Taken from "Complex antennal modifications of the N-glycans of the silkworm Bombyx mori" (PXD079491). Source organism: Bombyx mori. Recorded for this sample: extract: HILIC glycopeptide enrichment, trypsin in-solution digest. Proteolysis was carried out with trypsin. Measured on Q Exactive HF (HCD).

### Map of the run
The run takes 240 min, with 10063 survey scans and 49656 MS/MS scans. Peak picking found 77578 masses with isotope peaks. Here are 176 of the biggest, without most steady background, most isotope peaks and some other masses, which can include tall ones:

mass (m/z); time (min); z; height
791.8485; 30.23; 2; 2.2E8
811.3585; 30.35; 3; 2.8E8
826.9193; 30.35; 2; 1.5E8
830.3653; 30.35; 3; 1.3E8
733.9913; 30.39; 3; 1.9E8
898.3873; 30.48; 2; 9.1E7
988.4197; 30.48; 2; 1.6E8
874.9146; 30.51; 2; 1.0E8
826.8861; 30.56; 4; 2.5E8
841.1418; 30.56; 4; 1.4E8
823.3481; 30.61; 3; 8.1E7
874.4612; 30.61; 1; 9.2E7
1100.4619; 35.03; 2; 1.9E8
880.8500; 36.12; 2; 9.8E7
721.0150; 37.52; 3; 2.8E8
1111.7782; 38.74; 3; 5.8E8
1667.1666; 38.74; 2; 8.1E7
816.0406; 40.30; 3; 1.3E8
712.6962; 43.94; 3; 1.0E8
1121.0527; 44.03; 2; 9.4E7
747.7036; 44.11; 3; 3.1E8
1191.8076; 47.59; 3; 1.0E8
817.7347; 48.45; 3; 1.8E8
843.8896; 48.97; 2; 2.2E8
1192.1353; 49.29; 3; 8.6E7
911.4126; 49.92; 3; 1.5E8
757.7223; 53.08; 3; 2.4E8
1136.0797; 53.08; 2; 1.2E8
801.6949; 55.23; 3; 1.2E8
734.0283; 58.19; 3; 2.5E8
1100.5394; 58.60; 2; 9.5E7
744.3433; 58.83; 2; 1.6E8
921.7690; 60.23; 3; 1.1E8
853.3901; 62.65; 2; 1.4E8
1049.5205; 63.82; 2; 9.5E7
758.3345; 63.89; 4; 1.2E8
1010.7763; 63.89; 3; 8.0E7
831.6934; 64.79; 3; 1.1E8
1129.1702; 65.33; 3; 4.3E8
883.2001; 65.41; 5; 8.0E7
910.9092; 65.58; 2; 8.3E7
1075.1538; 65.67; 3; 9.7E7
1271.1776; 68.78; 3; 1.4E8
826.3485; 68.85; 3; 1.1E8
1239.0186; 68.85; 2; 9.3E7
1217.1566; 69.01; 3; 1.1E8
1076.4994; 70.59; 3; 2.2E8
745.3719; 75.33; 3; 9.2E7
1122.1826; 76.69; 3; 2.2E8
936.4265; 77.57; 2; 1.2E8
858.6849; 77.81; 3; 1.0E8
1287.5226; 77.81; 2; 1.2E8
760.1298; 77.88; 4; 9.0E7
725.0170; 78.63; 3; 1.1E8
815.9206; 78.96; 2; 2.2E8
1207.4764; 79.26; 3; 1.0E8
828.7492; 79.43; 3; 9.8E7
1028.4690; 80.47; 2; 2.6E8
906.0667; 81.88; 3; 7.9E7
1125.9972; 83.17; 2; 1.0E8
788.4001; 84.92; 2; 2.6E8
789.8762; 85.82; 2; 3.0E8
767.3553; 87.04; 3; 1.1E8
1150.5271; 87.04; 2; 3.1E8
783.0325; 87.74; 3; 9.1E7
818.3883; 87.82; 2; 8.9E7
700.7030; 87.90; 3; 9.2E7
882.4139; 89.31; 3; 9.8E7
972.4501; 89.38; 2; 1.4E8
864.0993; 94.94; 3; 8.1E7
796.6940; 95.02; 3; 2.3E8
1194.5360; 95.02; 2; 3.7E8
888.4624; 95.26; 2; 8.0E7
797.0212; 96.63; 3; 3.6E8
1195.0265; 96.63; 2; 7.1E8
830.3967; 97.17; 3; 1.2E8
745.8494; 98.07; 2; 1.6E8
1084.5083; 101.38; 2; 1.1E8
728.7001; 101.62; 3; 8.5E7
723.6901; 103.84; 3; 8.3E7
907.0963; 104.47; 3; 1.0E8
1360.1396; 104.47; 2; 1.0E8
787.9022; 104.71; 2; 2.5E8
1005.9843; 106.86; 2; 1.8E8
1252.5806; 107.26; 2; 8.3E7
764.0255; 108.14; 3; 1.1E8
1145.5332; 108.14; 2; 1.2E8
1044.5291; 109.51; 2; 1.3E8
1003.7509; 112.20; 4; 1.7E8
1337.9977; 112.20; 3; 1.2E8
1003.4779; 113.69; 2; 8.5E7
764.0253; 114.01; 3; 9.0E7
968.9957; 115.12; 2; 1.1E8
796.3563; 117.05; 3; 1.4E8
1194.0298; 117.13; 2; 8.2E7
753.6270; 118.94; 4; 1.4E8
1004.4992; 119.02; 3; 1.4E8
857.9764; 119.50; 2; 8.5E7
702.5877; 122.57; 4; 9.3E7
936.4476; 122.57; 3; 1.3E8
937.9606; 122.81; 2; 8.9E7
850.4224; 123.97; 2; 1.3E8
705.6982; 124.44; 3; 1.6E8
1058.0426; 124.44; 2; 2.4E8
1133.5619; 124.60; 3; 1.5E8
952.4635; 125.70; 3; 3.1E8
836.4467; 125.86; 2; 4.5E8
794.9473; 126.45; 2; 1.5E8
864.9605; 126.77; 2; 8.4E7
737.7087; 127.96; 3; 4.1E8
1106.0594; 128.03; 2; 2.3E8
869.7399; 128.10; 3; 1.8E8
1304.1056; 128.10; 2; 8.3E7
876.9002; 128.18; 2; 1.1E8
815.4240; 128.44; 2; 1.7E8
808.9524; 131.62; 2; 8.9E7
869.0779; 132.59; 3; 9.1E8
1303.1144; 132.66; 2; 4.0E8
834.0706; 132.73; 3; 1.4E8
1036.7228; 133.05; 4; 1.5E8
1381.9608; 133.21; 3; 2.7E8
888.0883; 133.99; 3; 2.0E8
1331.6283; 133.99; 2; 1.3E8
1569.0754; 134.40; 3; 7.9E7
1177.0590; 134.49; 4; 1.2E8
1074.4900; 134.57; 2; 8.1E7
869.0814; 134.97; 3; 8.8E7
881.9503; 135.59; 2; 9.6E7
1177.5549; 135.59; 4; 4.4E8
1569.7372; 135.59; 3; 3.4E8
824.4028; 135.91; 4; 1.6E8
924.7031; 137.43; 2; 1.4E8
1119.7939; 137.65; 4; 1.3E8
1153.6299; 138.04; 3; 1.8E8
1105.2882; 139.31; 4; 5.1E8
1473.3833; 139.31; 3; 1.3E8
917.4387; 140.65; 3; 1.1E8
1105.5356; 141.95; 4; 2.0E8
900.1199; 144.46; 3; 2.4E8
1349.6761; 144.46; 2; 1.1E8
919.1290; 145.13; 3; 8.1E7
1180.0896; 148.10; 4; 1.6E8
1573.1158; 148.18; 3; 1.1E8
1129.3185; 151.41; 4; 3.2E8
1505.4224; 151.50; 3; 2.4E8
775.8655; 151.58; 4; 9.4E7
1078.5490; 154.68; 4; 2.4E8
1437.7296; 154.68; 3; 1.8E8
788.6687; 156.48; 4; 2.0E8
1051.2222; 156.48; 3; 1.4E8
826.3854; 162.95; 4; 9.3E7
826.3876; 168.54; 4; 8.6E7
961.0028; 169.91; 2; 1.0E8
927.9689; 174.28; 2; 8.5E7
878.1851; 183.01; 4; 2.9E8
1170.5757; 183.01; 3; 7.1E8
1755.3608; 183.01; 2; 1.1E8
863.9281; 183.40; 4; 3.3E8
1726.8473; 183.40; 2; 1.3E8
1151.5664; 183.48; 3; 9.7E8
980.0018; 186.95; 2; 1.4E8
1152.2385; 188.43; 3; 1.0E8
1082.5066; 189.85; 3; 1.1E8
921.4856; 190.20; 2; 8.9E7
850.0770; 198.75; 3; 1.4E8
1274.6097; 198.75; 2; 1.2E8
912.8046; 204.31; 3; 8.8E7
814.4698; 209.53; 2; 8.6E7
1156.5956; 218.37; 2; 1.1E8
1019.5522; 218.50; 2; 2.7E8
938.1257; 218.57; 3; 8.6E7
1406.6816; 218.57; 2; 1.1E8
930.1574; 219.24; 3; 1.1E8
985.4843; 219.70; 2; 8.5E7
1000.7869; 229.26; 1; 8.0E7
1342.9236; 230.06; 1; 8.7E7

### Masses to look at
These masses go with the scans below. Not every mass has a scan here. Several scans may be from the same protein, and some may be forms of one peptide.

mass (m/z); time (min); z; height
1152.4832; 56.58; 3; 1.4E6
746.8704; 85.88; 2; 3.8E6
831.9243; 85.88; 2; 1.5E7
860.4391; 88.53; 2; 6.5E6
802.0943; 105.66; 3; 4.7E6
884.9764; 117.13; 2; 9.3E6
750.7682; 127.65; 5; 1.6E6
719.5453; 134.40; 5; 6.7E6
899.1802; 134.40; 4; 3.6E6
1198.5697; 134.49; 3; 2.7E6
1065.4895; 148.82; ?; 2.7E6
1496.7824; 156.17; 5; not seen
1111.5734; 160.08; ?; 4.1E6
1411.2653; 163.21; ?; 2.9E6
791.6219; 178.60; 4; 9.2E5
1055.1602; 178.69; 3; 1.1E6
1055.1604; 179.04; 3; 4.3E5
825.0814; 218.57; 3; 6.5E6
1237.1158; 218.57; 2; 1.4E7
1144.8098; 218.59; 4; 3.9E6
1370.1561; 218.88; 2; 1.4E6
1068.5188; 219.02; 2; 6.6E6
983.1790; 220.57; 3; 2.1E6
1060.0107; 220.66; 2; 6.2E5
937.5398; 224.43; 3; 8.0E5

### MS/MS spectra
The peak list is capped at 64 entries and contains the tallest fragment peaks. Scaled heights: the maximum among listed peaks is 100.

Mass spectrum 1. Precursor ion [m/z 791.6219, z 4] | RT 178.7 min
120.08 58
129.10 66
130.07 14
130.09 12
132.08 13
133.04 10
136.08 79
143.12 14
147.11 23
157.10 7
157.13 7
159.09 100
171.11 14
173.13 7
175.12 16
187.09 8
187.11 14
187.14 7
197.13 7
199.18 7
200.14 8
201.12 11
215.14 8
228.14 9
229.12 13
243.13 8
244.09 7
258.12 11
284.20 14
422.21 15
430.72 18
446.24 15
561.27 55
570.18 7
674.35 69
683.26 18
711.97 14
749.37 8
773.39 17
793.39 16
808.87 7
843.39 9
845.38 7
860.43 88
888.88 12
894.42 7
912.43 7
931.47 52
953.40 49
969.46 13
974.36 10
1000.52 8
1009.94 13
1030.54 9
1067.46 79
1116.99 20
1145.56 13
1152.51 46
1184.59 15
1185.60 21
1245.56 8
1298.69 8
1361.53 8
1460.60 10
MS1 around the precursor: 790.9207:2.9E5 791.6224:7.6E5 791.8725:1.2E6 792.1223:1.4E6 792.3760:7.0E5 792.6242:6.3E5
Annotated peaks:
- 147.11: y1
- 446.24: y4
- 561.27: y5
- 674.35: y6
- 860.43: y7
- 430.72: y7²⁺
- 931.47: y8
- 1030.54: y9
- 1145.56: y10
- 773.39: b7
- 808.87: b14²⁺
- 888.88: b15²⁺
- 953.40: b16²⁺
- 1009.94: b17²⁺
- 1067.46: b18²⁺
- 711.97: b18³⁺
- 1116.99: b19²⁺
- 1152.51: b20²⁺
- 1245.56: b21²⁺
- 129.10: y1-H2O
- 130.09: y1-NH3
- 200.14: y2-H2O
- 201.12: y2-NH3
- 843.39: y7-NH3
- 422.21: y7-NH3²⁺
- 143.12: internal IG-CO
- 171.11: internal IG
- 215.14: internal EI-CO
- 228.14: internal NI
- 229.12: internal ID
- 243.13: internal EI
- 258.12: internal AW
- 284.20: internal AIV
- 120.08: F immonium
- 133.04: C(cam) immonium
- 159.09: W immonium
Suggested sequence: MKDDAIVC(+57.02)NIGHFDC(+57.02)EIDVAWLDNNAK
How sure: 90%
Lower-ranked matches: none
Source protein: Adenosylhomocysteinase (100101173, Q1HPU7)

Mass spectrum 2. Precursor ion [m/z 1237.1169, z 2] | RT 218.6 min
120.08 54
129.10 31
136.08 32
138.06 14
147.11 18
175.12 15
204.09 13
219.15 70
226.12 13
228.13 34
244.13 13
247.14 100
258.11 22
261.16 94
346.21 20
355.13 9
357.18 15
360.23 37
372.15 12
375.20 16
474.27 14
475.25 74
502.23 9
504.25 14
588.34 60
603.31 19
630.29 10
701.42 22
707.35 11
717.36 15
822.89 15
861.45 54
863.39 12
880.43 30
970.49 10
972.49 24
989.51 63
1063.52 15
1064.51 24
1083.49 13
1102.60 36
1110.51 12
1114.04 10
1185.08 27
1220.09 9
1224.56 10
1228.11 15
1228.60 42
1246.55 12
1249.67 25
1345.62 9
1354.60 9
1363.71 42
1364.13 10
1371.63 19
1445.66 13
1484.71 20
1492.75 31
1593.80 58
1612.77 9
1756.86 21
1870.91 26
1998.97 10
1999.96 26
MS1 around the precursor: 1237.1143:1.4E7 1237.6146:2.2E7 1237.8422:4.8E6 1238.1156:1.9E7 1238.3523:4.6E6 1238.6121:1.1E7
Annotated peaks:
- 147.11: y1
- 261.16: y2
- 360.23: y3
- 475.25: y4
- 588.34: y5
- 701.42: y6
- 861.45: y7
- 989.51: y8
- 1102.60: y9
- 1249.67: y10
- 1363.71: y11
- 1492.75: y12
- 1593.80: y13
- 1756.86: y14
- 1870.91: y15
- 1999.96: y16
- 1064.51: y17²⁺
- 1114.04: y18²⁺
- 247.14: b2
- 346.21: b3
- 474.27: b4
- 603.31: b5
- 717.36: b6
- 880.43: b7
- 1110.51: b9
- 1224.56: b10
- 1371.63: b11
- 1484.71: b12
- 1612.77: b13
- 1998.97: b16
- 129.10: y1-H2O
- 244.13: y2-NH3
- 972.49: y8-NH3
- 863.39: b7-NH3
- 1354.60: b11-NH3
- 219.15: a2
- 1228.11: parent-H2O²⁺
- 1228.60: parent-NH3²⁺
- 228.13: internal VQ
- 258.11: internal QE
- 357.18: internal VQE
- 372.15: internal QEN
- 375.20: internal FVQ
- 502.23: internal C(+57.02)ILD
- 504.25: internal FVQE
- 120.08: F immonium
- 136.08: Y immonium
Suggested sequence: VFVQENYTENFIQC(+57.02)ILDVNK
How sure: 99%
Lower-ranked matches: none
Source protein: phosphoglucomutase (alpha-D-glucose-1,6-bisphosphate-dependent) (A0A8R2ANZ7)

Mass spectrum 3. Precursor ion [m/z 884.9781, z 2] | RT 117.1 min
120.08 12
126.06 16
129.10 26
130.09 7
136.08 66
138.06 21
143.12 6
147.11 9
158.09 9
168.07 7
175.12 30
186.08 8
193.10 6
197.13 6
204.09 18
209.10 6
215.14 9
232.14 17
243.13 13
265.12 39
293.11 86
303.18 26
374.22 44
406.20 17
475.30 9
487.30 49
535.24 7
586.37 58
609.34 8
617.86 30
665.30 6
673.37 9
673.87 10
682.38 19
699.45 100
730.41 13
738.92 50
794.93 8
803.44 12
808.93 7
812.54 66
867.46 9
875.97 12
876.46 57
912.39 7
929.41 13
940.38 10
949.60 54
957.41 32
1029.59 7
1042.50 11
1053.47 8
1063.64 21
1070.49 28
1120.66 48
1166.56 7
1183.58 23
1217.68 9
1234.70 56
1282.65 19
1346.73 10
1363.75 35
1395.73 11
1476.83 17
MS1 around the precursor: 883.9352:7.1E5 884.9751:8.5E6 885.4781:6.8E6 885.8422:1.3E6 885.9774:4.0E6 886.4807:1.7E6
Annotated peaks:
- 175.12: y1
- 232.14: y2
- 303.18: y3
- 374.22: y4
- 487.30: y5
- 586.37: y6
- 699.45: y7
- 812.54: y8
- 949.60: y9
- 475.30: y9²⁺
- 1063.64: y10
- 1120.66: y11
- 1234.70: y12
- 617.86: y12²⁺
- 1363.75: y13
- 682.38: y13²⁺
- 1476.83: y14
- 738.92: y14²⁺
- 803.44: y15²⁺
- 293.11: b2
- 406.20: b3
- 535.24: b4
- 957.41: b8
- 1070.49: b9
- 1183.58: b10
- 1282.65: b11
- 1395.73: b12
- 158.09: y1-NH3
- 1217.68: y12-NH3
- 609.34: y12-NH3²⁺
- 1346.73: y13-NH3
- 673.37: y13-H2O²⁺
- 673.87: y13-NH3²⁺
- 730.41: y14-NH3²⁺
- 794.93: y15-NH3²⁺
- 940.38: b8-NH3
- 1053.47: b9-NH3
- 1166.56: b10-NH3
- 265.12: a2
- 929.41: a8
- 1042.50: a9
- 875.97: parent-H2O²⁺
- 876.46: parent-NH3²⁺
- 215.14: internal EL-CO
- 243.13: internal EL
- 136.08: Y immonium
Suggested sequence: YELENGNHIIVLAAGR
How sure: 99%
Lower-ranked matches: none
Source protein: Adenosylhomocysteinase (100101173, Q1HPU7)

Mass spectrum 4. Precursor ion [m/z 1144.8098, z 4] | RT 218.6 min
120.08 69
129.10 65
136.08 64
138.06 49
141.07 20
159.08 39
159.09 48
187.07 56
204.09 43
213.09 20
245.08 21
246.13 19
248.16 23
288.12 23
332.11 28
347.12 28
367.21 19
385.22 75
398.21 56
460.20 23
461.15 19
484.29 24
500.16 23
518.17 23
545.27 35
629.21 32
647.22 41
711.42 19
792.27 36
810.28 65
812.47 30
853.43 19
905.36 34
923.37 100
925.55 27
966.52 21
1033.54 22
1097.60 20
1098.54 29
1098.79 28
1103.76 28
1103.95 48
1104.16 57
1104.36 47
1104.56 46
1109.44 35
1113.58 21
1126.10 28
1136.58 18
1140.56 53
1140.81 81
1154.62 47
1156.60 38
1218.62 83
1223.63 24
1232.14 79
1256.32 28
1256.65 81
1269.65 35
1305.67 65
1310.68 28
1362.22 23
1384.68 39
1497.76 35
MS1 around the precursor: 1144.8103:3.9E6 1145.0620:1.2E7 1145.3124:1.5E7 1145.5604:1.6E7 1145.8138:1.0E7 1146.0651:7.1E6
Annotated peaks:
- 248.16: y2
- 385.22: y3
- 484.29: y4
- 711.42: y6
- 812.47: y7
- 925.55: y8
- 1097.60: y10
- 1154.62: y11
- 1269.65: y12
- 1384.68: y13
- 1497.76: y14
- 1033.54: y19²⁺
- 1126.10: y21²⁺
- 1232.14: y23²⁺
- 1305.67: y24²⁺
- 1362.22: y25²⁺
- 1156.60: y31³⁺
- 1218.62: y32³⁺
- 1256.32: y33³⁺
- 1310.68: y34³⁺
- 187.07: b2
- 288.12: b3
- 518.17: b5
- 647.22: b6
- 810.28: b7
- 923.37: b8
- 1109.44: b9
- 129.10: y1-H2O
- 367.21: y3-H2O
- 1223.63: y23-NH3²⁺
- 500.16: b5-H2O
- 629.21: b6-H2O
- 792.27: b7-H2O
- 905.36: b8-H2O
- 159.08: a2
- 1140.56: parent-NH3⁴⁺
- 213.09: internal PD
- 245.08: internal DE
- 332.11: internal TDD
- 347.12: internal WC(+57.02)
- 398.21: internal PDGK
- 460.20: internal IWC(+57.02)
- 461.15: internal ETDD
- 120.08: F immonium
- 136.08: Y immonium
- 159.09: W immonium
- 1140.81: parent-NH3⁴⁺ M+1
- 1256.65: y33³⁺ M+1
Suggested sequence: GETDDEYIWC(+57.02)IEQTLIFPDGKPLNMILDDGGDLTNLVHTK
How sure: 99%
Lower-ranked matches: none
Source protein: Adenosylhomocysteinase (100101173, Q1HPU7)

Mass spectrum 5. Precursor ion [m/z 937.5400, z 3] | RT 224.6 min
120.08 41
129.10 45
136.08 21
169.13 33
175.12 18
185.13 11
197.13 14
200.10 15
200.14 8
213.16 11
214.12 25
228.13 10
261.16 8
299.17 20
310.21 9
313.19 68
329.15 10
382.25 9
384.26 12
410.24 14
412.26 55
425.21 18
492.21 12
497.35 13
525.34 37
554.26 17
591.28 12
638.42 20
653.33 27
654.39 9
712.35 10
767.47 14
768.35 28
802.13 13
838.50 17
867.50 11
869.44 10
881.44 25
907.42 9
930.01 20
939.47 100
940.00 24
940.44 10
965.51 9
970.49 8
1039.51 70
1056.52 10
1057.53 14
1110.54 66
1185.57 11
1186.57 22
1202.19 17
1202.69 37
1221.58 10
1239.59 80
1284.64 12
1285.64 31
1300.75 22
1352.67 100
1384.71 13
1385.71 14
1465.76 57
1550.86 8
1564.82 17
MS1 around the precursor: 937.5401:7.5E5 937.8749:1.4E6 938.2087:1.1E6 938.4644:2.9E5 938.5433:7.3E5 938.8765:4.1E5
Annotated peaks: no ion series assigned
Suggested sequence: unassigned
A peptide near this m/z would explain some peaks: AGAEYVVESTGVFTTTDK (2+, m/z 937.96): b3 200.10, b4 329.15, b5 492.21, b6 591.28, y6 712.35, y10 1056.52, y11 1185.57, y12 1284.64

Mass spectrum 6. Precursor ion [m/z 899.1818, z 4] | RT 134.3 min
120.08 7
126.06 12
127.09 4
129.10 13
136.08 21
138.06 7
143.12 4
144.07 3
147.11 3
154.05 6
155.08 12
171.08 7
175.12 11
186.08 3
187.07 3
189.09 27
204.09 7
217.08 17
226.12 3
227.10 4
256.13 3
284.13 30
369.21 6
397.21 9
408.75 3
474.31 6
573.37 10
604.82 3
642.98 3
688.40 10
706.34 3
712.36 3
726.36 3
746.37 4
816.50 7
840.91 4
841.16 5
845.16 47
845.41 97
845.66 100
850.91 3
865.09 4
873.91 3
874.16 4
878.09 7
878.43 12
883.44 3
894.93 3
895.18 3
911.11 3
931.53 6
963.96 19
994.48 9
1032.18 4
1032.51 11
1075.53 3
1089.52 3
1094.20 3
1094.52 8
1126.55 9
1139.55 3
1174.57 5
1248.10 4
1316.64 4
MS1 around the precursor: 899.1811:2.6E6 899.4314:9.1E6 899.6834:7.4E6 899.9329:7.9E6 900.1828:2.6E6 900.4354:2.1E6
Annotated peaks:
- 175.12: y1
- 474.31: y4
- 573.37: y5
- 688.40: y6
- 816.50: y7
- 408.75: y7²⁺
- 931.53: y8
- 604.82: y10²⁺
- 850.91: y14²⁺
- 963.96: y16²⁺
- 642.98: y16³⁺
- 1089.52: y18²⁺
- 1174.57: y20²⁺
- 1248.10: y21²⁺
- 1316.64: y22²⁺
- 878.09: y22³⁺
- 911.11: y23³⁺
- 994.48: y25³⁺
- 1032.18: y26³⁺
- 1094.20: y28³⁺
- 1126.55: y29³⁺
- 845.16: y29⁴⁺
- 217.08: b2
- 189.09: a2
- 894.93: parent-NH3⁴⁺
- 284.13: internal EPG
- 397.21: internal PGEI
- 120.08: F immonium
- 136.08: Y immonium
- 845.41: y29⁴⁺ M+1
- 845.66: y29⁴⁺ M+2
- 878.43: y22³⁺ M+1
- 895.18: parent-NH3⁴⁺ M+1
- 1032.51: y26³⁺ M+1
- 1094.52: y28³⁺ M+1
Suggested sequence: SEPGEISYVHFAVNHPEFSEENYDKDVSIVR
How sure: 99%
Lower-ranked matches: none
Source protein: Trypsin-like protease (100101175, Q1HPT9)

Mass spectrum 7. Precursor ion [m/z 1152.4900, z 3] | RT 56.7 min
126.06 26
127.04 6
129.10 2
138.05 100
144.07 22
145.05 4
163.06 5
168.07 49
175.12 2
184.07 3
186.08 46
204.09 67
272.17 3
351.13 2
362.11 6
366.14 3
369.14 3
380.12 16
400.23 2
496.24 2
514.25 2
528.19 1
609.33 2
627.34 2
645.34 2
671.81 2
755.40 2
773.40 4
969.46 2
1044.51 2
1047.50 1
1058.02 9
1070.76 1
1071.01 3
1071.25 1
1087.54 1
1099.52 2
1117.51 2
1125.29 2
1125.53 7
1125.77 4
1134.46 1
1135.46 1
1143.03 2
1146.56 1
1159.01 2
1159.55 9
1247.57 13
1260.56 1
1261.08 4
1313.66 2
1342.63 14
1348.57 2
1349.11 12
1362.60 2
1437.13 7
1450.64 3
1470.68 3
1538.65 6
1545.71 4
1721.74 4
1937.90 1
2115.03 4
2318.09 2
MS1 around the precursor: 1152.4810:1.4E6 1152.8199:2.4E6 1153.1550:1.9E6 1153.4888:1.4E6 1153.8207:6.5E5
Annotated peaks: no ion series assigned
Suggested sequence: no confident match

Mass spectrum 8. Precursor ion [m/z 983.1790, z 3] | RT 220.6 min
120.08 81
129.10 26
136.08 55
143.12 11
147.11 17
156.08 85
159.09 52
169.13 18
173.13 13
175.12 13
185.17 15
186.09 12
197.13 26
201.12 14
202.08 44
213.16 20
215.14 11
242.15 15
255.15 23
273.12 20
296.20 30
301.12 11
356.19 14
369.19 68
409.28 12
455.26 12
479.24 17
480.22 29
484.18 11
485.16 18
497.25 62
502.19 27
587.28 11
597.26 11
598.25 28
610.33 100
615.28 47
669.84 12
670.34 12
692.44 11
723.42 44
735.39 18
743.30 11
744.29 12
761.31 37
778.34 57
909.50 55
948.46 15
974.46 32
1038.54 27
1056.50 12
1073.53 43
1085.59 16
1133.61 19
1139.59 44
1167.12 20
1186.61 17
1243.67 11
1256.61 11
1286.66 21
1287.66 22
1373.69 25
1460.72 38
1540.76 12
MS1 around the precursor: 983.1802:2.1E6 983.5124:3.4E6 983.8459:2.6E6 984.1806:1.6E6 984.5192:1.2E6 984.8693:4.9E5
Annotated peaks:
- 156.08: y1
- 255.15: y2
- 369.19: y3
- 497.25: y4
- 610.33: y5
- 723.42: y6
- 909.50: y7
- 1038.54: y8
- 1139.59: y9
- 1286.66: y10
- 1373.69: y11
- 1460.72: y12
- 1085.59: y19²⁺
- 1167.12: y20²⁺
- 202.08: b2
- 273.12: b3
- 502.19: b5
- 615.28: b6
- 778.34: b7
- 974.46: b9
- 1073.53: b10
- 1186.61: b11
- 1287.66: b12
- 479.24: y4-H2O
- 480.22: y4-NH3
- 484.18: b5-H2O
- 485.16: b5-NH3
- 597.26: b6-H2O
- 598.25: b6-NH3
- 761.31: b7-NH3
- 1056.50: b10-NH3
- 587.28: a6
- 169.13: internal PV-CO
- 173.13: internal SI-CO
- 185.17: internal VL-CO
- 186.09: internal NA
- 197.13: internal PV
- 201.12: internal SI
- 213.16: internal VL
- 215.14: internal LT
- 242.15: internal LQ
- 296.20: internal PVV
- 301.12: internal AND
- 356.19: internal LQN
- 409.28: internal PVVL
- 455.26: internal LQNV
- 120.08: F immonium
- 136.08: Y immonium
- 159.09: W immonium
Suggested sequence: SNANDIYPVVLTSISSFTEWILQNVH
How sure: 99%
Lower-ranked matches: none
Source protein: Trypsin-like protease (100101175, Q1HPT9)

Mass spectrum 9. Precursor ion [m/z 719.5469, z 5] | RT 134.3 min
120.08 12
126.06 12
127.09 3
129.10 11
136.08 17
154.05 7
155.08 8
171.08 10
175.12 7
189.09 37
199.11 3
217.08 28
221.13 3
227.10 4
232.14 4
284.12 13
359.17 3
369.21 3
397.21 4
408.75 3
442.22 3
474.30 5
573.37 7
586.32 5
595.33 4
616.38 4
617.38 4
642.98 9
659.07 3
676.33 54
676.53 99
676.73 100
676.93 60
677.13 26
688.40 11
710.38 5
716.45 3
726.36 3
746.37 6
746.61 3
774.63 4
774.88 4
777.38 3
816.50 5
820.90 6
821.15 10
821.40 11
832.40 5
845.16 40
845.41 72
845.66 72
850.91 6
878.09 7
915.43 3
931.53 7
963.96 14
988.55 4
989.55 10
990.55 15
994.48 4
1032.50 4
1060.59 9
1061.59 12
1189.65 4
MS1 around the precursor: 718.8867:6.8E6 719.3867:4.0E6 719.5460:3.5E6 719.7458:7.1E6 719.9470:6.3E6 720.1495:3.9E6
Same neutral mass as scan 6, at another charge and at about the same time. Shared peaks include scan 6's y7, y7²⁺, y8, y14²⁺, y16²⁺, y16³⁺, y22³⁺ and y25³⁺.
Annotated peaks:
- 175.12: y1
- 474.30: y4
- 573.37: y5
- 688.40: y6
- 816.50: y7
- 408.75: y7²⁺
- 931.53: y8
- 777.38: y13²⁺
- 850.91: y14²⁺
- 915.43: y15²⁺
- 963.96: y16²⁺
- 642.98: y16³⁺
- 832.40: y21³⁺
- 878.09: y22³⁺
- 994.48: y25³⁺
- 676.33: y29⁵⁺
- 217.08: b2
- 189.09: a2
- 284.12: internal EPG
- 397.21: internal PGEI
- 120.08: F immonium
- 136.08: Y immonium
- 676.53: y29⁵⁺ M+1
- 676.73: y29⁵⁺ M+2
- 676.93: y29⁵⁺ M+3
Suggested sequence: SEPGEISYVHFAVNHPEFSEENYDKDVSIVR
How sure: 99%
Lower-ranked matches: none
Source protein: Trypsin-like protease (100101175, Q1HPT9)

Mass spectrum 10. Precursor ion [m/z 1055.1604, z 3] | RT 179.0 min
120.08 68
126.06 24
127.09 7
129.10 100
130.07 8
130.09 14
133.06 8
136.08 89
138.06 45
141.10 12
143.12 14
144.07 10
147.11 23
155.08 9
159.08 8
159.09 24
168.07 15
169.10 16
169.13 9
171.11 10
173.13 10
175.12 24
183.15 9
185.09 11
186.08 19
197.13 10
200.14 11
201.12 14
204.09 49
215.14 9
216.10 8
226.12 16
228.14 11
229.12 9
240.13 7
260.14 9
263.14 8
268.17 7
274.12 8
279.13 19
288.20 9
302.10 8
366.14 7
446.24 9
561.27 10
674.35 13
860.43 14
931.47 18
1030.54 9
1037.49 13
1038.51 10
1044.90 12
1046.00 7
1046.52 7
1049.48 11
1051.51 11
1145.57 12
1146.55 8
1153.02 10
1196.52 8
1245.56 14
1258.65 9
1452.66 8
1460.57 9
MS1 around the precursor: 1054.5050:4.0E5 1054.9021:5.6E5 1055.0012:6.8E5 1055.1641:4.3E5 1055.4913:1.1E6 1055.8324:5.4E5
The same neutral mass as scan 1, in a different charge state and at about the same time. Recurring here: scan 1's y1, y4, y5, y6, y7, y8, y9 and y10.
Annotated peaks:
- 147.11: y1
- 446.24: y4
- 561.27: y5
- 674.35: y6
- 860.43: y7
- 931.47: y8
- 1030.54: y9
- 1145.57: y10
- 1258.65: y11
- 1452.66: y25²⁺
- 260.14: b2
- 1245.56: b21²⁺
- 129.10: y1-H2O
- 130.09: y1-NH3
- 200.14: y2-H2O
- 201.12: y2-NH3
- 1049.48: parent-NH3³⁺
- 302.10: internal DDA
- 120.08: F immonium
- 159.09: W immonium
Suggested sequence: MKDDAIVC(+57.02)NIGHFDC(+57.02)EIDVAWLDNNAK
How sure: 90%
Lower-ranked matches: none
Source protein: Adenosylhomocysteinase (100101173, Q1HPU7)

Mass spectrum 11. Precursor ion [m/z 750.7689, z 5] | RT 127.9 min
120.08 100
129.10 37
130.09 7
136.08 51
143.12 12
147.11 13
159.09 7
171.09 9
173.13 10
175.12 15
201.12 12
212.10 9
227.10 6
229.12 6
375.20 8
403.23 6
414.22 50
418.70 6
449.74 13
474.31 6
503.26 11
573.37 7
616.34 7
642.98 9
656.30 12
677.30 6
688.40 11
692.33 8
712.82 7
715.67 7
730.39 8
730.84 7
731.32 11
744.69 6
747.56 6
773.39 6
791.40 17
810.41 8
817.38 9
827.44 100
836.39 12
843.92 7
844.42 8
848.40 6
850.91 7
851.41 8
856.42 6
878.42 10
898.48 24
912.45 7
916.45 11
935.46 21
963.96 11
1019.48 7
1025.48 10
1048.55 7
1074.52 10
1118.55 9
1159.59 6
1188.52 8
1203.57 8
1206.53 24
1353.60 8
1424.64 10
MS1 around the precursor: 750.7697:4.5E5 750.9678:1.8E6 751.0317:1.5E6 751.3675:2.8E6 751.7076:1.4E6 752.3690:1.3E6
Against scan 9, the neutral mass is about 156.11 Da heavier. The peaks in common include that scan's y1, y4, y5, y6, y14²⁺, y16²⁺ and y16³⁺.
Annotated peaks:
- 175.12: y1
- 474.31: y4
- 573.37: y5
- 688.40: y6
- 850.91: y14²⁺
- 963.96: y16²⁺
- 642.98: y16³⁺
- 656.30: b6
- 856.42: b8
- 1019.48: b9
- 1118.55: b10
- 843.92: b15²⁺
- 912.45: b16²⁺
- 120.08: F immonium
- 136.08: Y immonium
- 844.42: b15²⁺ M+1
- 851.41: y14²⁺ M+1
Suggested sequence: RSEPGEISYVHFAVNHPEFSEENYDKDVSIVR
How sure: 90%
Lower-ranked matches: none
Source protein: Trypsin-like protease (100101175, Q1HPT9)
Likely co-fragmented peptide: FGLDSTAVGDEGGFAPNIQNNK (3+, m/z 751.03): y1 147.11, y3 375.20, y4 503.26, y5 616.34, b7 692.33, y6 730.39, b8 791.40, y7 827.44, y8 898.48, y11 1159.59, b13 1206.53, b14 1353.60, b15 1424.64

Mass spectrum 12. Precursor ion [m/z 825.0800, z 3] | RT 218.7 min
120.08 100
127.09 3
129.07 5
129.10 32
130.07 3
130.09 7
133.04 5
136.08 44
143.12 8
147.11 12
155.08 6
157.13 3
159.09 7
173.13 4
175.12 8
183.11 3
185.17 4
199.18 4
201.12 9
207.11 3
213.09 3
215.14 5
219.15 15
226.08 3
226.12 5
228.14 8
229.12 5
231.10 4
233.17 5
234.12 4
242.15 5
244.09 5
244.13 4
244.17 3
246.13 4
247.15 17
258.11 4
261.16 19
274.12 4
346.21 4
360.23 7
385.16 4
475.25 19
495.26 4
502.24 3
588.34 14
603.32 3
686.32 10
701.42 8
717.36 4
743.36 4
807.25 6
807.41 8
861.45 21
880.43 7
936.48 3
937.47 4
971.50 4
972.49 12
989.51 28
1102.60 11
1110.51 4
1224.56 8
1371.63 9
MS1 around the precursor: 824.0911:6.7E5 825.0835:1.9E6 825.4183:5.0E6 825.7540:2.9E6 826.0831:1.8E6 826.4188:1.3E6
Same neutral mass as scan 2, at another charge and at about the same time. Recurring here: scan 2's y2, y3, y4, y5, y6, y7, y8 and y9.
Annotated peaks:
- 147.11: y1
- 261.16: y2
- 360.23: y3
- 475.25: y4
- 588.34: y5
- 701.42: y6
- 861.45: y7
- 989.51: y8
- 495.26: y8²⁺
- 1102.60: y9
- 247.15: b2
- 346.21: b3
- 603.32: b5
- 717.36: b6
- 880.43: b7
- 1110.51: b9
- 1224.56: b10
- 1371.63: b11
- 129.10: y1-H2O
- 130.09: y1-NH3
- 244.13: y2-NH3
- 971.50: y8-H2O
- 972.49: y8-NH3
- 219.15: a2
- 201.12: internal LD-CO
- 213.09: internal TE-H2O
- 226.08: internal EN-H2O
- 228.14: internal VQ
- 229.12: internal LD
- 231.10: internal TE
- 242.15: internal IQ
- 244.09: internal EN
- 246.13: internal C(+57.02)I-CO
- 258.11: internal QE
- 274.12: internal C(+57.02)I
- 502.24: internal C(+57.02)ILD
- 120.08: F immonium
- 133.04: C(cam) immonium
- 136.08: Y immonium
Suggested sequence: VFVQENYTENFIQC(+57.02)ILDVNK
How sure: 99%
Lower-ranked matches: none
Source protein: phosphoglucomutase (alpha-D-glucose-1,6-bisphosphate-dependent) (A0A8R2ANZ7)

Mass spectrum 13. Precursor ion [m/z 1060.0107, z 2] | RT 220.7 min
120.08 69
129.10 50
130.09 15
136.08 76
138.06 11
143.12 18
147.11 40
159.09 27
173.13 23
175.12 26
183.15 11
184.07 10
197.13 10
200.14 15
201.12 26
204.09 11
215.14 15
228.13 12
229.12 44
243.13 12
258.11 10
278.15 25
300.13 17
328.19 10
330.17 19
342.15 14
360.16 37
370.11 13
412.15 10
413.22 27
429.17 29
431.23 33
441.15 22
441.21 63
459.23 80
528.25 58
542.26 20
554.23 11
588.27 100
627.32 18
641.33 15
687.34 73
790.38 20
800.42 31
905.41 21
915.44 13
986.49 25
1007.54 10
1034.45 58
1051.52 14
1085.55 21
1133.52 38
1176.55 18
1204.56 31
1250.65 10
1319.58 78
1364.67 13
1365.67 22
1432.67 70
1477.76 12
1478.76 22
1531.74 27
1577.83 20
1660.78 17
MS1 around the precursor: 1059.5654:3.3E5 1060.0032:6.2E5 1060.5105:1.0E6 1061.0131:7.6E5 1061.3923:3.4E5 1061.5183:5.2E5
Annotated peaks:
- 147.11: y1
- 278.15: y2
- 441.21: y3
- 528.25: y4
- 627.32: y5
- 790.38: y6
- 905.41: y7
- 1034.45: y8
- 1133.52: y9
- 1204.56: y10
- 1319.58: y11
- 1432.67: y12
- 1531.74: y13
- 1660.78: y14
- 360.16: b3
- 459.23: b4
- 588.27: b5
- 687.34: b6
- 800.42: b7
- 915.44: b8
- 986.49: b9
- 1085.55: b10
- 129.10: y1-H2O
- 130.09: y1-NH3
- 342.15: b3-H2O
- 431.23: a4
- 173.13: internal TV-CO
- 201.12: internal TV
- 229.12: internal VE
- 328.19: internal VEV
- 330.17: internal TVE
- 120.08: F immonium
- 136.08: Y immonium
Suggested sequence: (-17.03)-QFTVEVIDAVEDYVSYMK
How sure: 99%
Lower-ranked matches: none
Source protein: phosphoglucomutase (alpha-D-glucose-1,6-bisphosphate-dependent) (A0A8R2ANZ7)

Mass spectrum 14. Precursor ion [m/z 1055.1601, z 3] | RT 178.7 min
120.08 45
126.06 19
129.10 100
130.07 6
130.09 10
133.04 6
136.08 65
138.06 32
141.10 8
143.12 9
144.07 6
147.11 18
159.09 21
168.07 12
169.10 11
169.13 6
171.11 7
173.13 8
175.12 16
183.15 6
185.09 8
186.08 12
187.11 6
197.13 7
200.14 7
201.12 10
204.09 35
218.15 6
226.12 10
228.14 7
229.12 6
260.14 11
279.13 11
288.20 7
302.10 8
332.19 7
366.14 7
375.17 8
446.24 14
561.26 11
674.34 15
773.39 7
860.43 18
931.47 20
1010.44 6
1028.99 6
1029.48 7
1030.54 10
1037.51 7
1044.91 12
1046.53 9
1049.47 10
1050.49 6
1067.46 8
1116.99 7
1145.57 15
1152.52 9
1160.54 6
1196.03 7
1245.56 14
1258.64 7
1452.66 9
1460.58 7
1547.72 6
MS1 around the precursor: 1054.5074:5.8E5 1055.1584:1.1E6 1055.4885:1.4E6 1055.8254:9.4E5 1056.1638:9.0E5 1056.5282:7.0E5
The same neutral mass as scan 1, at another charge and at about the same time. Shared peaks include that scan's y1, y4, y5, y6, y7, y8, y9 and y10.
Annotated peaks:
- 147.11: y1
- 218.15: y2
- 332.19: y3
- 446.24: y4
- 561.26: y5
- 674.34: y6
- 860.43: y7
- 931.47: y8
- 1030.54: y9
- 1145.57: y10
- 1258.64: y11
- 1547.72: y13
- 1196.03: y20²⁺
- 1452.66: y25²⁺
- 260.14: b2
- 375.17: b3
- 773.39: b7
- 1160.54: b10
- 1067.46: b18²⁺
- 1116.99: b19²⁺
- 1152.52: b20²⁺
- 1245.56: b21²⁺
- 129.10: y1-H2O
- 130.09: y1-NH3
- 200.14: y2-H2O
- 201.12: y2-NH3
- 1050.49: y18-NH3²⁺
- 1049.47: parent-NH3³⁺
- 143.12: internal IG-CO
- 171.11: internal IG
- 228.14: internal NI
- 229.12: internal ID
- 302.10: internal DDA
- 120.08: F immonium
- 133.04: C(cam) immonium
- 159.09: W immonium
Suggested sequence: MKDDAIVC(+57.02)NIGHFDC(+57.02)EIDVAWLDNNAK
How sure: 99%
Lower-ranked matches: none
Source protein: Adenosylhomocysteinase (100101173, Q1HPU7)

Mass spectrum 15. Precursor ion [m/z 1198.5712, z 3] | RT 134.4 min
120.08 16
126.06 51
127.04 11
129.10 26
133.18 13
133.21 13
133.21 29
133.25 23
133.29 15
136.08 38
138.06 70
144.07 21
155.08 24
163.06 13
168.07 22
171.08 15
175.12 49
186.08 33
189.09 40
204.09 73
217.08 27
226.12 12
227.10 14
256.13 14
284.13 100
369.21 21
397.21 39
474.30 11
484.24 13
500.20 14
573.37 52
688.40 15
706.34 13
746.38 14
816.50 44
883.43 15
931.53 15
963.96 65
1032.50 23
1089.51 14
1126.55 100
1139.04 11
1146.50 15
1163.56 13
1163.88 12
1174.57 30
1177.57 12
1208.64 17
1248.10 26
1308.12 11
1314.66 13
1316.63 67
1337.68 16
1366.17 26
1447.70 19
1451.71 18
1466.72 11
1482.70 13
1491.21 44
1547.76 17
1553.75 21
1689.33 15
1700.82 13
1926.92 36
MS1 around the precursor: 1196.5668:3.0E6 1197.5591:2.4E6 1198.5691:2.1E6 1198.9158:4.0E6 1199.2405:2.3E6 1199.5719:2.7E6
The same neutral mass as scan 6, at another charge and at about the same time. Recurring here: scan 6's y7, y8, y16²⁺, y18²⁺, y20²⁺, y21²⁺, y22²⁺ and y29³⁺.
Annotated peaks:
- 175.12: y1
- 474.30: y4
- 573.37: y5
- 688.40: y6
- 816.50: y7
- 931.53: y8
- 1208.64: y10
- 1337.68: y11
- 1466.72: y12
- 1553.75: y13
- 1700.82: y14
- 1926.92: y16
- 963.96: y16²⁺
- 1032.50: y17²⁺
- 1089.51: y18²⁺
- 1139.04: y19²⁺
- 1174.57: y20²⁺
- 1248.10: y21²⁺
- 1316.63: y22²⁺
- 1366.17: y23²⁺
- 1447.70: y24²⁺
- 1491.21: y25²⁺
- 1547.76: y26²⁺
- 1689.33: y29²⁺
- 1126.55: y29³⁺
- 217.08: b2
- 500.20: b5
- 1308.12: y22-NH3²⁺
- 1482.70: y25-NH3²⁺
- 189.09: a2
- 155.08: internal PG
- 227.10: internal EP
- 284.13: internal EPG
- 397.21: internal PGEI
- 484.24: internal PGEIS
- 120.08: F immonium
- 136.08: Y immonium
Suggested sequence: SEPGEISYVHFAVNHPEFSEENYDKDVSIVR
How sure: 99%
Lower-ranked matches: none
Source protein: Trypsin-like protease (100101175, Q1HPT9)

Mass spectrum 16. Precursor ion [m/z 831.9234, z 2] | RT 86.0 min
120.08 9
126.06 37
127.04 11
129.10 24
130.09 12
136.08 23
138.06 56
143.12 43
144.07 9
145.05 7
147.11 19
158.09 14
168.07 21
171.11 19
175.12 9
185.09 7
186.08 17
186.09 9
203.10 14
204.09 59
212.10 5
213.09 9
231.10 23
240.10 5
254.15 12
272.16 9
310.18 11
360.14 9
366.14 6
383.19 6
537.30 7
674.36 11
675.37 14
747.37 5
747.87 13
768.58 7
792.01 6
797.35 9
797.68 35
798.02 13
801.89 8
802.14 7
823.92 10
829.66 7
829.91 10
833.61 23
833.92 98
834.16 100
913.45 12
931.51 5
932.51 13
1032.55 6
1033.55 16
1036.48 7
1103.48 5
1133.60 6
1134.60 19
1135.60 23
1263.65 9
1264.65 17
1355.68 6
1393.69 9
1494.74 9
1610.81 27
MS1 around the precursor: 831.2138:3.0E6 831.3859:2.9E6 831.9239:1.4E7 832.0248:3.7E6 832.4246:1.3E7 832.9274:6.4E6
Annotated peaks:
- 147.11: y1
- 310.18: y2
- 537.30: y4
- 674.36: y5
- 931.51: y8
- 1032.55: y9
- 1133.60: y10
- 171.11: b2
- 272.16: b3
- 129.10: y1-H2O
- 130.09: y1-NH3
- 254.15: b3-H2O
- 383.19: b4-H2O
- 143.12: a2
- 136.08: Y immonium
Suggested sequence: GITEETTTGVHNLYK
How sure: 99%
Lower-ranked matches: none
Source protein: Adenosylhomocysteinase (100101173, Q1HPU7)

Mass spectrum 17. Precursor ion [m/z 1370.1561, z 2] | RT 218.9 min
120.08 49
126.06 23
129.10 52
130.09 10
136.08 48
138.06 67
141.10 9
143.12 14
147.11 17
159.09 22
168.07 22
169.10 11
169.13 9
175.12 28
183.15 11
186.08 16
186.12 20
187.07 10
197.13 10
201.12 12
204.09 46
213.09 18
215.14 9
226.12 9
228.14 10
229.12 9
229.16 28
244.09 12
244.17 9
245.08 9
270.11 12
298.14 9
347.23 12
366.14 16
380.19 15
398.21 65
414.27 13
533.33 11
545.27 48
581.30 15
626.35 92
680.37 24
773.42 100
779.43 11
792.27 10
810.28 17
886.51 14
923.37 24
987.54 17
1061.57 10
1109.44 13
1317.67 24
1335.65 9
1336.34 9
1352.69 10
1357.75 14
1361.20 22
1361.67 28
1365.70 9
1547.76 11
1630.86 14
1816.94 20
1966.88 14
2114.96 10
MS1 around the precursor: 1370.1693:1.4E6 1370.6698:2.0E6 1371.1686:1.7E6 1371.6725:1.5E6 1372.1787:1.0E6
Compared with scan 4, the neutral mass is about 1836.91 Da lighter. The peaks in common include scan 4's b2, b7, b8 and b9.
Annotated peaks:
- 229.16: y2
- 414.27: y4
- 626.35: y6
- 773.42: y7
- 886.51: y8
- 1357.75: y12
- 1630.86: y14
- 1816.94: y15
- 187.07: b2
- 810.28: b7
- 923.37: b8
- 1109.44: b9
- 1966.88: b16
- 270.11: b3-H2O
- 792.27: b7-H2O
- 398.21: internal PDGK
- 120.08: F immonium
- 136.08: Y immonium
- 159.09: W immonium
Suggested sequence: GETDDEYIWC(+57.02)IEQTLIFPDGKPL
How sure: 90%
Lower-ranked matches: none
Source protein: Adenosylhomocysteinase (100101173, Q1HPU7)

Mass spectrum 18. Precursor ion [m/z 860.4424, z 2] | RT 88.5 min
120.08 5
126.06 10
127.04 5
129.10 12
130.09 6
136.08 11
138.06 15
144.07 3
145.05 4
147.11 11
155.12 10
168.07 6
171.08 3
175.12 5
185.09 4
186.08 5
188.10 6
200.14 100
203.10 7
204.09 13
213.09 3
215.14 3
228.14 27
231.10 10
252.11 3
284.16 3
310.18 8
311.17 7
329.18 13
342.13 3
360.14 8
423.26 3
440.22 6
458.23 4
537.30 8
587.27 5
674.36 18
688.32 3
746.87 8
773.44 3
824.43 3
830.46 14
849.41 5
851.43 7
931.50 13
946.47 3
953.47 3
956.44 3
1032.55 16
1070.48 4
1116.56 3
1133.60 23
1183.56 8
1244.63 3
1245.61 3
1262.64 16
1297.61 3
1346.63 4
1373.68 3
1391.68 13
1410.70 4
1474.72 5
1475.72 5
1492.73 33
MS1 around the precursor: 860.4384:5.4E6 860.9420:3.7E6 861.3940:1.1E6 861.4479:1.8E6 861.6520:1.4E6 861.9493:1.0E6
Relative to scan 16, the neutral mass is about 57.04 Da heavier. Recurring here: that scan's y1, y2, y4, y5, y8, y9 and y10.
Annotated peaks:
- 147.11: y1
- 310.18: y2
- 423.26: y3
- 537.30: y4
- 674.36: y5
- 773.44: y6
- 830.46: y7
- 931.50: y8
- 1032.55: y9
- 1133.60: y10
- 1262.64: y11
- 1391.68: y12
- 1492.73: y13
- 746.87: y13²⁺
- 228.14: b2
- 329.18: b3
- 458.23: b4
- 587.27: b5
- 688.32: b6
- 1183.56: b11
- 1297.61: b12
- 1410.70: b13
- 129.10: y1-H2O
- 130.09: y1-NH3
- 1116.56: y10-NH3
- 1244.63: y11-H2O
- 1245.61: y11-NH3
- 1373.68: y12-H2O
- 1474.72: y13-H2O
- 1475.72: y13-NH3
- 311.17: b3-H2O
- 440.22: b4-H2O
- 200.14: a2
- 851.43: parent-H2O²⁺
- 185.09: internal TT-H2O
- 203.10: internal TT
- 213.09: internal TE-H2O
- 215.14: internal IT
- 231.10: internal TE
- 252.11: internal HN
- 342.13: internal TEE-H2O
- 360.14: internal TEE
- 136.08: Y immonium
Suggested sequence: (+57.02)-GITEETTTGVHNLYK
How sure: 65%
Lower-ranked matches: none
Source protein: Adenosylhomocysteinase (100101173, Q1HPU7), if the peptide is right

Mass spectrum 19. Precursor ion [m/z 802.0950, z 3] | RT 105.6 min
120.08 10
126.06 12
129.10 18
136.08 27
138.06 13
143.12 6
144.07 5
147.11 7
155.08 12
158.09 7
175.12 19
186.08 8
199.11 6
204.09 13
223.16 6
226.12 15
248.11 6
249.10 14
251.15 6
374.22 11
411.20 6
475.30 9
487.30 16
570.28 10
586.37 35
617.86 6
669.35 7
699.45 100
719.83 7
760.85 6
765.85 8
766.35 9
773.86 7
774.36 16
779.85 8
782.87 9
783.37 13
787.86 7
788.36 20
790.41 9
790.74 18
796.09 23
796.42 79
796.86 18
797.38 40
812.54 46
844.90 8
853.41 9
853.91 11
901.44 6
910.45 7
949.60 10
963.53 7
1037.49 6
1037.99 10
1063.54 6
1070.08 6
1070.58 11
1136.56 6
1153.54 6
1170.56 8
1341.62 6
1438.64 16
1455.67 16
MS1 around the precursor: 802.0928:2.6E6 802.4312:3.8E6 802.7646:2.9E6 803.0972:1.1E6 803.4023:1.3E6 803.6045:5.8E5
Relative to scan 3, the neutral mass is about 635.32 Da heavier. Recurring here: that scan's y4, y5, y6, y7, y8, y9, y9²⁺ and y12²⁺. Shifted by that mass: that scan's b4 to 1170.56 (b9 here).
Annotated peaks:
- 175.12: y1
- 374.22: y4
- 487.30: y5
- 586.37: y6
- 699.45: y7
- 812.54: y8
- 949.60: y9
- 475.30: y9²⁺
- 617.86: y12²⁺
- 1070.08: y19²⁺
- 1170.56: b9
- 1341.62: b11
- 1455.67: b12
- 796.86: b13²⁺
- 853.41: b14²⁺
- 158.09: y1-NH3
- 248.11: b2-H2O
- 249.10: b2-NH3
- 1153.54: b9-NH3
- 1438.64: b12-NH3
- 719.83: b12-NH3²⁺
- 787.86: b13-H2O²⁺
- 788.36: b13-NH3²⁺
- 844.90: b14-NH3²⁺
- 901.44: b15-NH3²⁺
- 796.09: parent-H2O³⁺
- 796.42: parent-NH3³⁺
- 223.16: internal HI-CO
- 251.15: internal HI
- 136.08: Y immonium
- 853.91: b14²⁺ M+1
- 1070.58: y19²⁺ M+1
Suggested sequence: QHVDRYELENGNHIIVLAAGR
How sure: 99%
Lower-ranked matches: none
Source protein: Adenosylhomocysteinase (100101173, Q1HPU7)

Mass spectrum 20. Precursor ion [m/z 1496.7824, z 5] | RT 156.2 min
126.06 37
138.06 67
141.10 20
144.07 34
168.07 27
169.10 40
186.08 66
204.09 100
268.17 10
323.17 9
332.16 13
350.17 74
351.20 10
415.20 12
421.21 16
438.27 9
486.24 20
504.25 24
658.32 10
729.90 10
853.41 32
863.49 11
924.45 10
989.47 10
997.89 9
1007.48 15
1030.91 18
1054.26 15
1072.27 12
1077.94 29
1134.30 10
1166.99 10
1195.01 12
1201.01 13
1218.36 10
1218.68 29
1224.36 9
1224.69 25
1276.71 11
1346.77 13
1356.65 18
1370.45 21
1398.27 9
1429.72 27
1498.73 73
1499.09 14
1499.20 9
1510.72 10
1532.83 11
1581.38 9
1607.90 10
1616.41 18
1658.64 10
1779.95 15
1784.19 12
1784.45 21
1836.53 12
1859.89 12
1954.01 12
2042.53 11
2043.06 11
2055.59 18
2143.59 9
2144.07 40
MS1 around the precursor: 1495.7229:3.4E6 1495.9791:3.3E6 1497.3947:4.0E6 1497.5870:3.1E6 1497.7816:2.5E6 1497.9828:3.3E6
Annotated peaks: no ion series assigned
Suggested sequence: unidentified

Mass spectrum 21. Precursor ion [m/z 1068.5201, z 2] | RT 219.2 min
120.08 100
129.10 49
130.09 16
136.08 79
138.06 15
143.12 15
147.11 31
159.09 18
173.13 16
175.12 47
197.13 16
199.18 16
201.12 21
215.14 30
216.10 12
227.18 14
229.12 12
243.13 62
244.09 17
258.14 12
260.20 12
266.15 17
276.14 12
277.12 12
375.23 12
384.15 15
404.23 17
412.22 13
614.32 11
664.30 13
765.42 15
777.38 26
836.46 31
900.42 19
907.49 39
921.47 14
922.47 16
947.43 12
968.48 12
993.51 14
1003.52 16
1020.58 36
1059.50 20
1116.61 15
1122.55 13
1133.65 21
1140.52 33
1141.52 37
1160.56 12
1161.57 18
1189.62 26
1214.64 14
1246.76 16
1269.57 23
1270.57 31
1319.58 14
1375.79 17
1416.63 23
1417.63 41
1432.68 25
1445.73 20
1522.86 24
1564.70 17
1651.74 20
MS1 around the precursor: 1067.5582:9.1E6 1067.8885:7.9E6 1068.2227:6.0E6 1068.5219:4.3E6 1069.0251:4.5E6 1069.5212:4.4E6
Against scan 13, this peptide measures about 17.02 Da heavier. The peaks in common include that scan's y1 and y12. Moved by the same mass: that scan's b9 to 1003.52.
Annotated peaks:
- 147.11: y1
- 1432.68: y12
- 276.14: b2
- 1003.52: b9
- 129.10: y1-H2O
- 130.09: y1-NH3
- 120.08: F immonium
- 136.08: Y immonium
Suggested sequence: QFTVEVIDAVEDYVSYMK
How sure: 90%
Lower-ranked matches: none
Source protein: phosphoglucomutase (alpha-D-glucose-1,6-bisphosphate-dependent) (A0A8R2ANZ7)

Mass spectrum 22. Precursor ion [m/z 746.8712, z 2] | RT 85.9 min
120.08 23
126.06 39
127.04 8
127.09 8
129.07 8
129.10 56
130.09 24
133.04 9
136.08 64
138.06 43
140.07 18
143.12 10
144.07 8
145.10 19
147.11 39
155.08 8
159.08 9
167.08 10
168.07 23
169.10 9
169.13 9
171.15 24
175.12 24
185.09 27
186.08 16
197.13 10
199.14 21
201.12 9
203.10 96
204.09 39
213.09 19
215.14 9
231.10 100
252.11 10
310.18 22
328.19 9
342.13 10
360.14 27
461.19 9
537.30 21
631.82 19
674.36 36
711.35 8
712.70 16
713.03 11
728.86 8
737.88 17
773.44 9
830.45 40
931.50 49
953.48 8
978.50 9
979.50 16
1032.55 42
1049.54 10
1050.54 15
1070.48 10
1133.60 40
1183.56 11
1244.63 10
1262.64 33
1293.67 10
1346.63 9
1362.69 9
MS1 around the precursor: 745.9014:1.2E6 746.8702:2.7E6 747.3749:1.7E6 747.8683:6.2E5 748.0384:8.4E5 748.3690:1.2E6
Compared with scan 16, this peptide measures about 170.10 Da lighter. The two peak together, so the shorter may have broken off the longer in the ion source. Shared peaks include scan 16's y1, y2, y4, y5, y8, y9 and y10.
Annotated peaks:
- 147.11: y1
- 310.18: y2
- 537.30: y4
- 674.36: y5
- 773.44: y6
- 830.45: y7
- 931.50: y8
- 1032.55: y9
- 1133.60: y10
- 1262.64: y11
- 631.82: y11²⁺
- 231.10: b2
- 360.14: b3
- 461.19: b4
- 1070.48: b10
- 1183.56: b11
- 1346.63: b12
- 129.10: y1-H2O
- 130.09: y1-NH3
- 1244.63: y11-H2O
- 213.09: b2-H2O
- 342.13: b3-H2O
- 203.10: a2
- 159.08: internal TG
- 252.11: internal HN
- 136.08: Y immonium
Suggested sequence: TEETTTGVHNLYK
How sure: 99%
Lower-ranked matches: none
Source protein: Adenosylhomocysteinase (100101173, Q1HPU7)

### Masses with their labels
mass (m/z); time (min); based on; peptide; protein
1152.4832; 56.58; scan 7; not assigned; -
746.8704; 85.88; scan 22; TEETTTGVHNLYK; Adenosylhomocysteinase (Q1HPU7)
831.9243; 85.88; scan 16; GITEETTTGVHNLYK; Adenosylhomocysteinase (Q1HPU7)
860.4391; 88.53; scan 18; (+57.02)-GITEETTTGVHNLYK (uncertain); Adenosylhomocysteinase (Q1HPU7), if the peptide is right
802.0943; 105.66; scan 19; QHVDRYELENGNHIIVLAAGR; Adenosylhomocysteinase (Q1HPU7)
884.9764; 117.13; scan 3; YELENGNHIIVLAAGR; Adenosylhomocysteinase (Q1HPU7)
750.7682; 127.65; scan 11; RSEPGEISYVHFAVNHPEFSEENYDKDVSIVR; Trypsin-like protease (Q1HPT9)
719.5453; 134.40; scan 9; SEPGEISYVHFAVNHPEFSEENYDKDVSIVR; Trypsin-like protease (Q1HPT9)
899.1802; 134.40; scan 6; SEPGEISYVHFAVNHPEFSEENYDKDVSIVR; Trypsin-like protease (Q1HPT9)
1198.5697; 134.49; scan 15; SEPGEISYVHFAVNHPEFSEENYDKDVSIVR; Trypsin-like protease (Q1HPT9)
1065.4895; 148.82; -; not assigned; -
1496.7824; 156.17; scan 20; not assigned; -
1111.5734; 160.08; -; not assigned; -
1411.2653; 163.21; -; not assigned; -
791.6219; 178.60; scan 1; MKDDAIVC(+57.02)NIGHFDC(+57.02)EIDVAWLDNNAK; Adenosylhomocysteinase (Q1HPU7)
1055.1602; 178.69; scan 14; MKDDAIVC(+57.02)NIGHFDC(+57.02)EIDVAWLDNNAK; Adenosylhomocysteinase (Q1HPU7)
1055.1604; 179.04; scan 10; MKDDAIVC(+57.02)NIGHFDC(+57.02)EIDVAWLDNNAK; Adenosylhomocysteinase (Q1HPU7)
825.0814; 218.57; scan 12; VFVQENYTENFIQC(+57.02)ILDVNK; phosphoglucomutase (alpha-D-glucose-1,6-bisphosphate-dependent) (A0A8R2ANZ7)
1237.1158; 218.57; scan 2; VFVQENYTENFIQC(+57.02)ILDVNK; phosphoglucomutase (alpha-D-glucose-1,6-bisphosphate-dependent) (A0A8R2ANZ7)
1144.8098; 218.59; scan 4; GETDDEYIWC(+57.02)IEQTLIFPDGKPLNMILDDGGDLTNLVHTK; Adenosylhomocysteinase (Q1HPU7)
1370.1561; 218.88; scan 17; GETDDEYIWC(+57.02)IEQTLIFPDGKPL; Adenosylhomocysteinase (Q1HPU7)
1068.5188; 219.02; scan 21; QFTVEVIDAVEDYVSYMK; phosphoglucomutase (alpha-D-glucose-1,6-bisphosphate-dependent) (A0A8R2ANZ7)
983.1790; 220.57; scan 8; SNANDIYPVVLTSISSFTEWILQNVH; Trypsin-like protease (Q1HPT9)
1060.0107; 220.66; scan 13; (-17.03)-QFTVEVIDAVEDYVSYMK; phosphoglucomutase (alpha-D-glucose-1,6-bisphosphate-dependent) (A0A8R2ANZ7)
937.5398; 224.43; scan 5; not assigned; -

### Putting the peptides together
- Scans 1, 3, 4, 10, 14, 16, 17, 19 and 22: 7 peptides of Adenosylhomocysteinase (100101173, Q1HPU7). These scans cover residues 102-141, 151-165, 289-315 and 321-341 of its 430 residues. Scan 18 may belong here too.
- Scans 2, 12, 13 and 21: 2 peptides of phosphoglucomutase (alpha-D-glucose-1,6-bisphosphate-dependent) (A0A8R2ANZ7). These scans cover residues 28-47 and 179-196 of its 559 residues.
- Scans 6, 8, 9, 11 and 15: 3 peptides of Trypsin-like protease (100101175, Q1HPT9). These scans cover residues 88-119 and 232-257 of its 257 residues.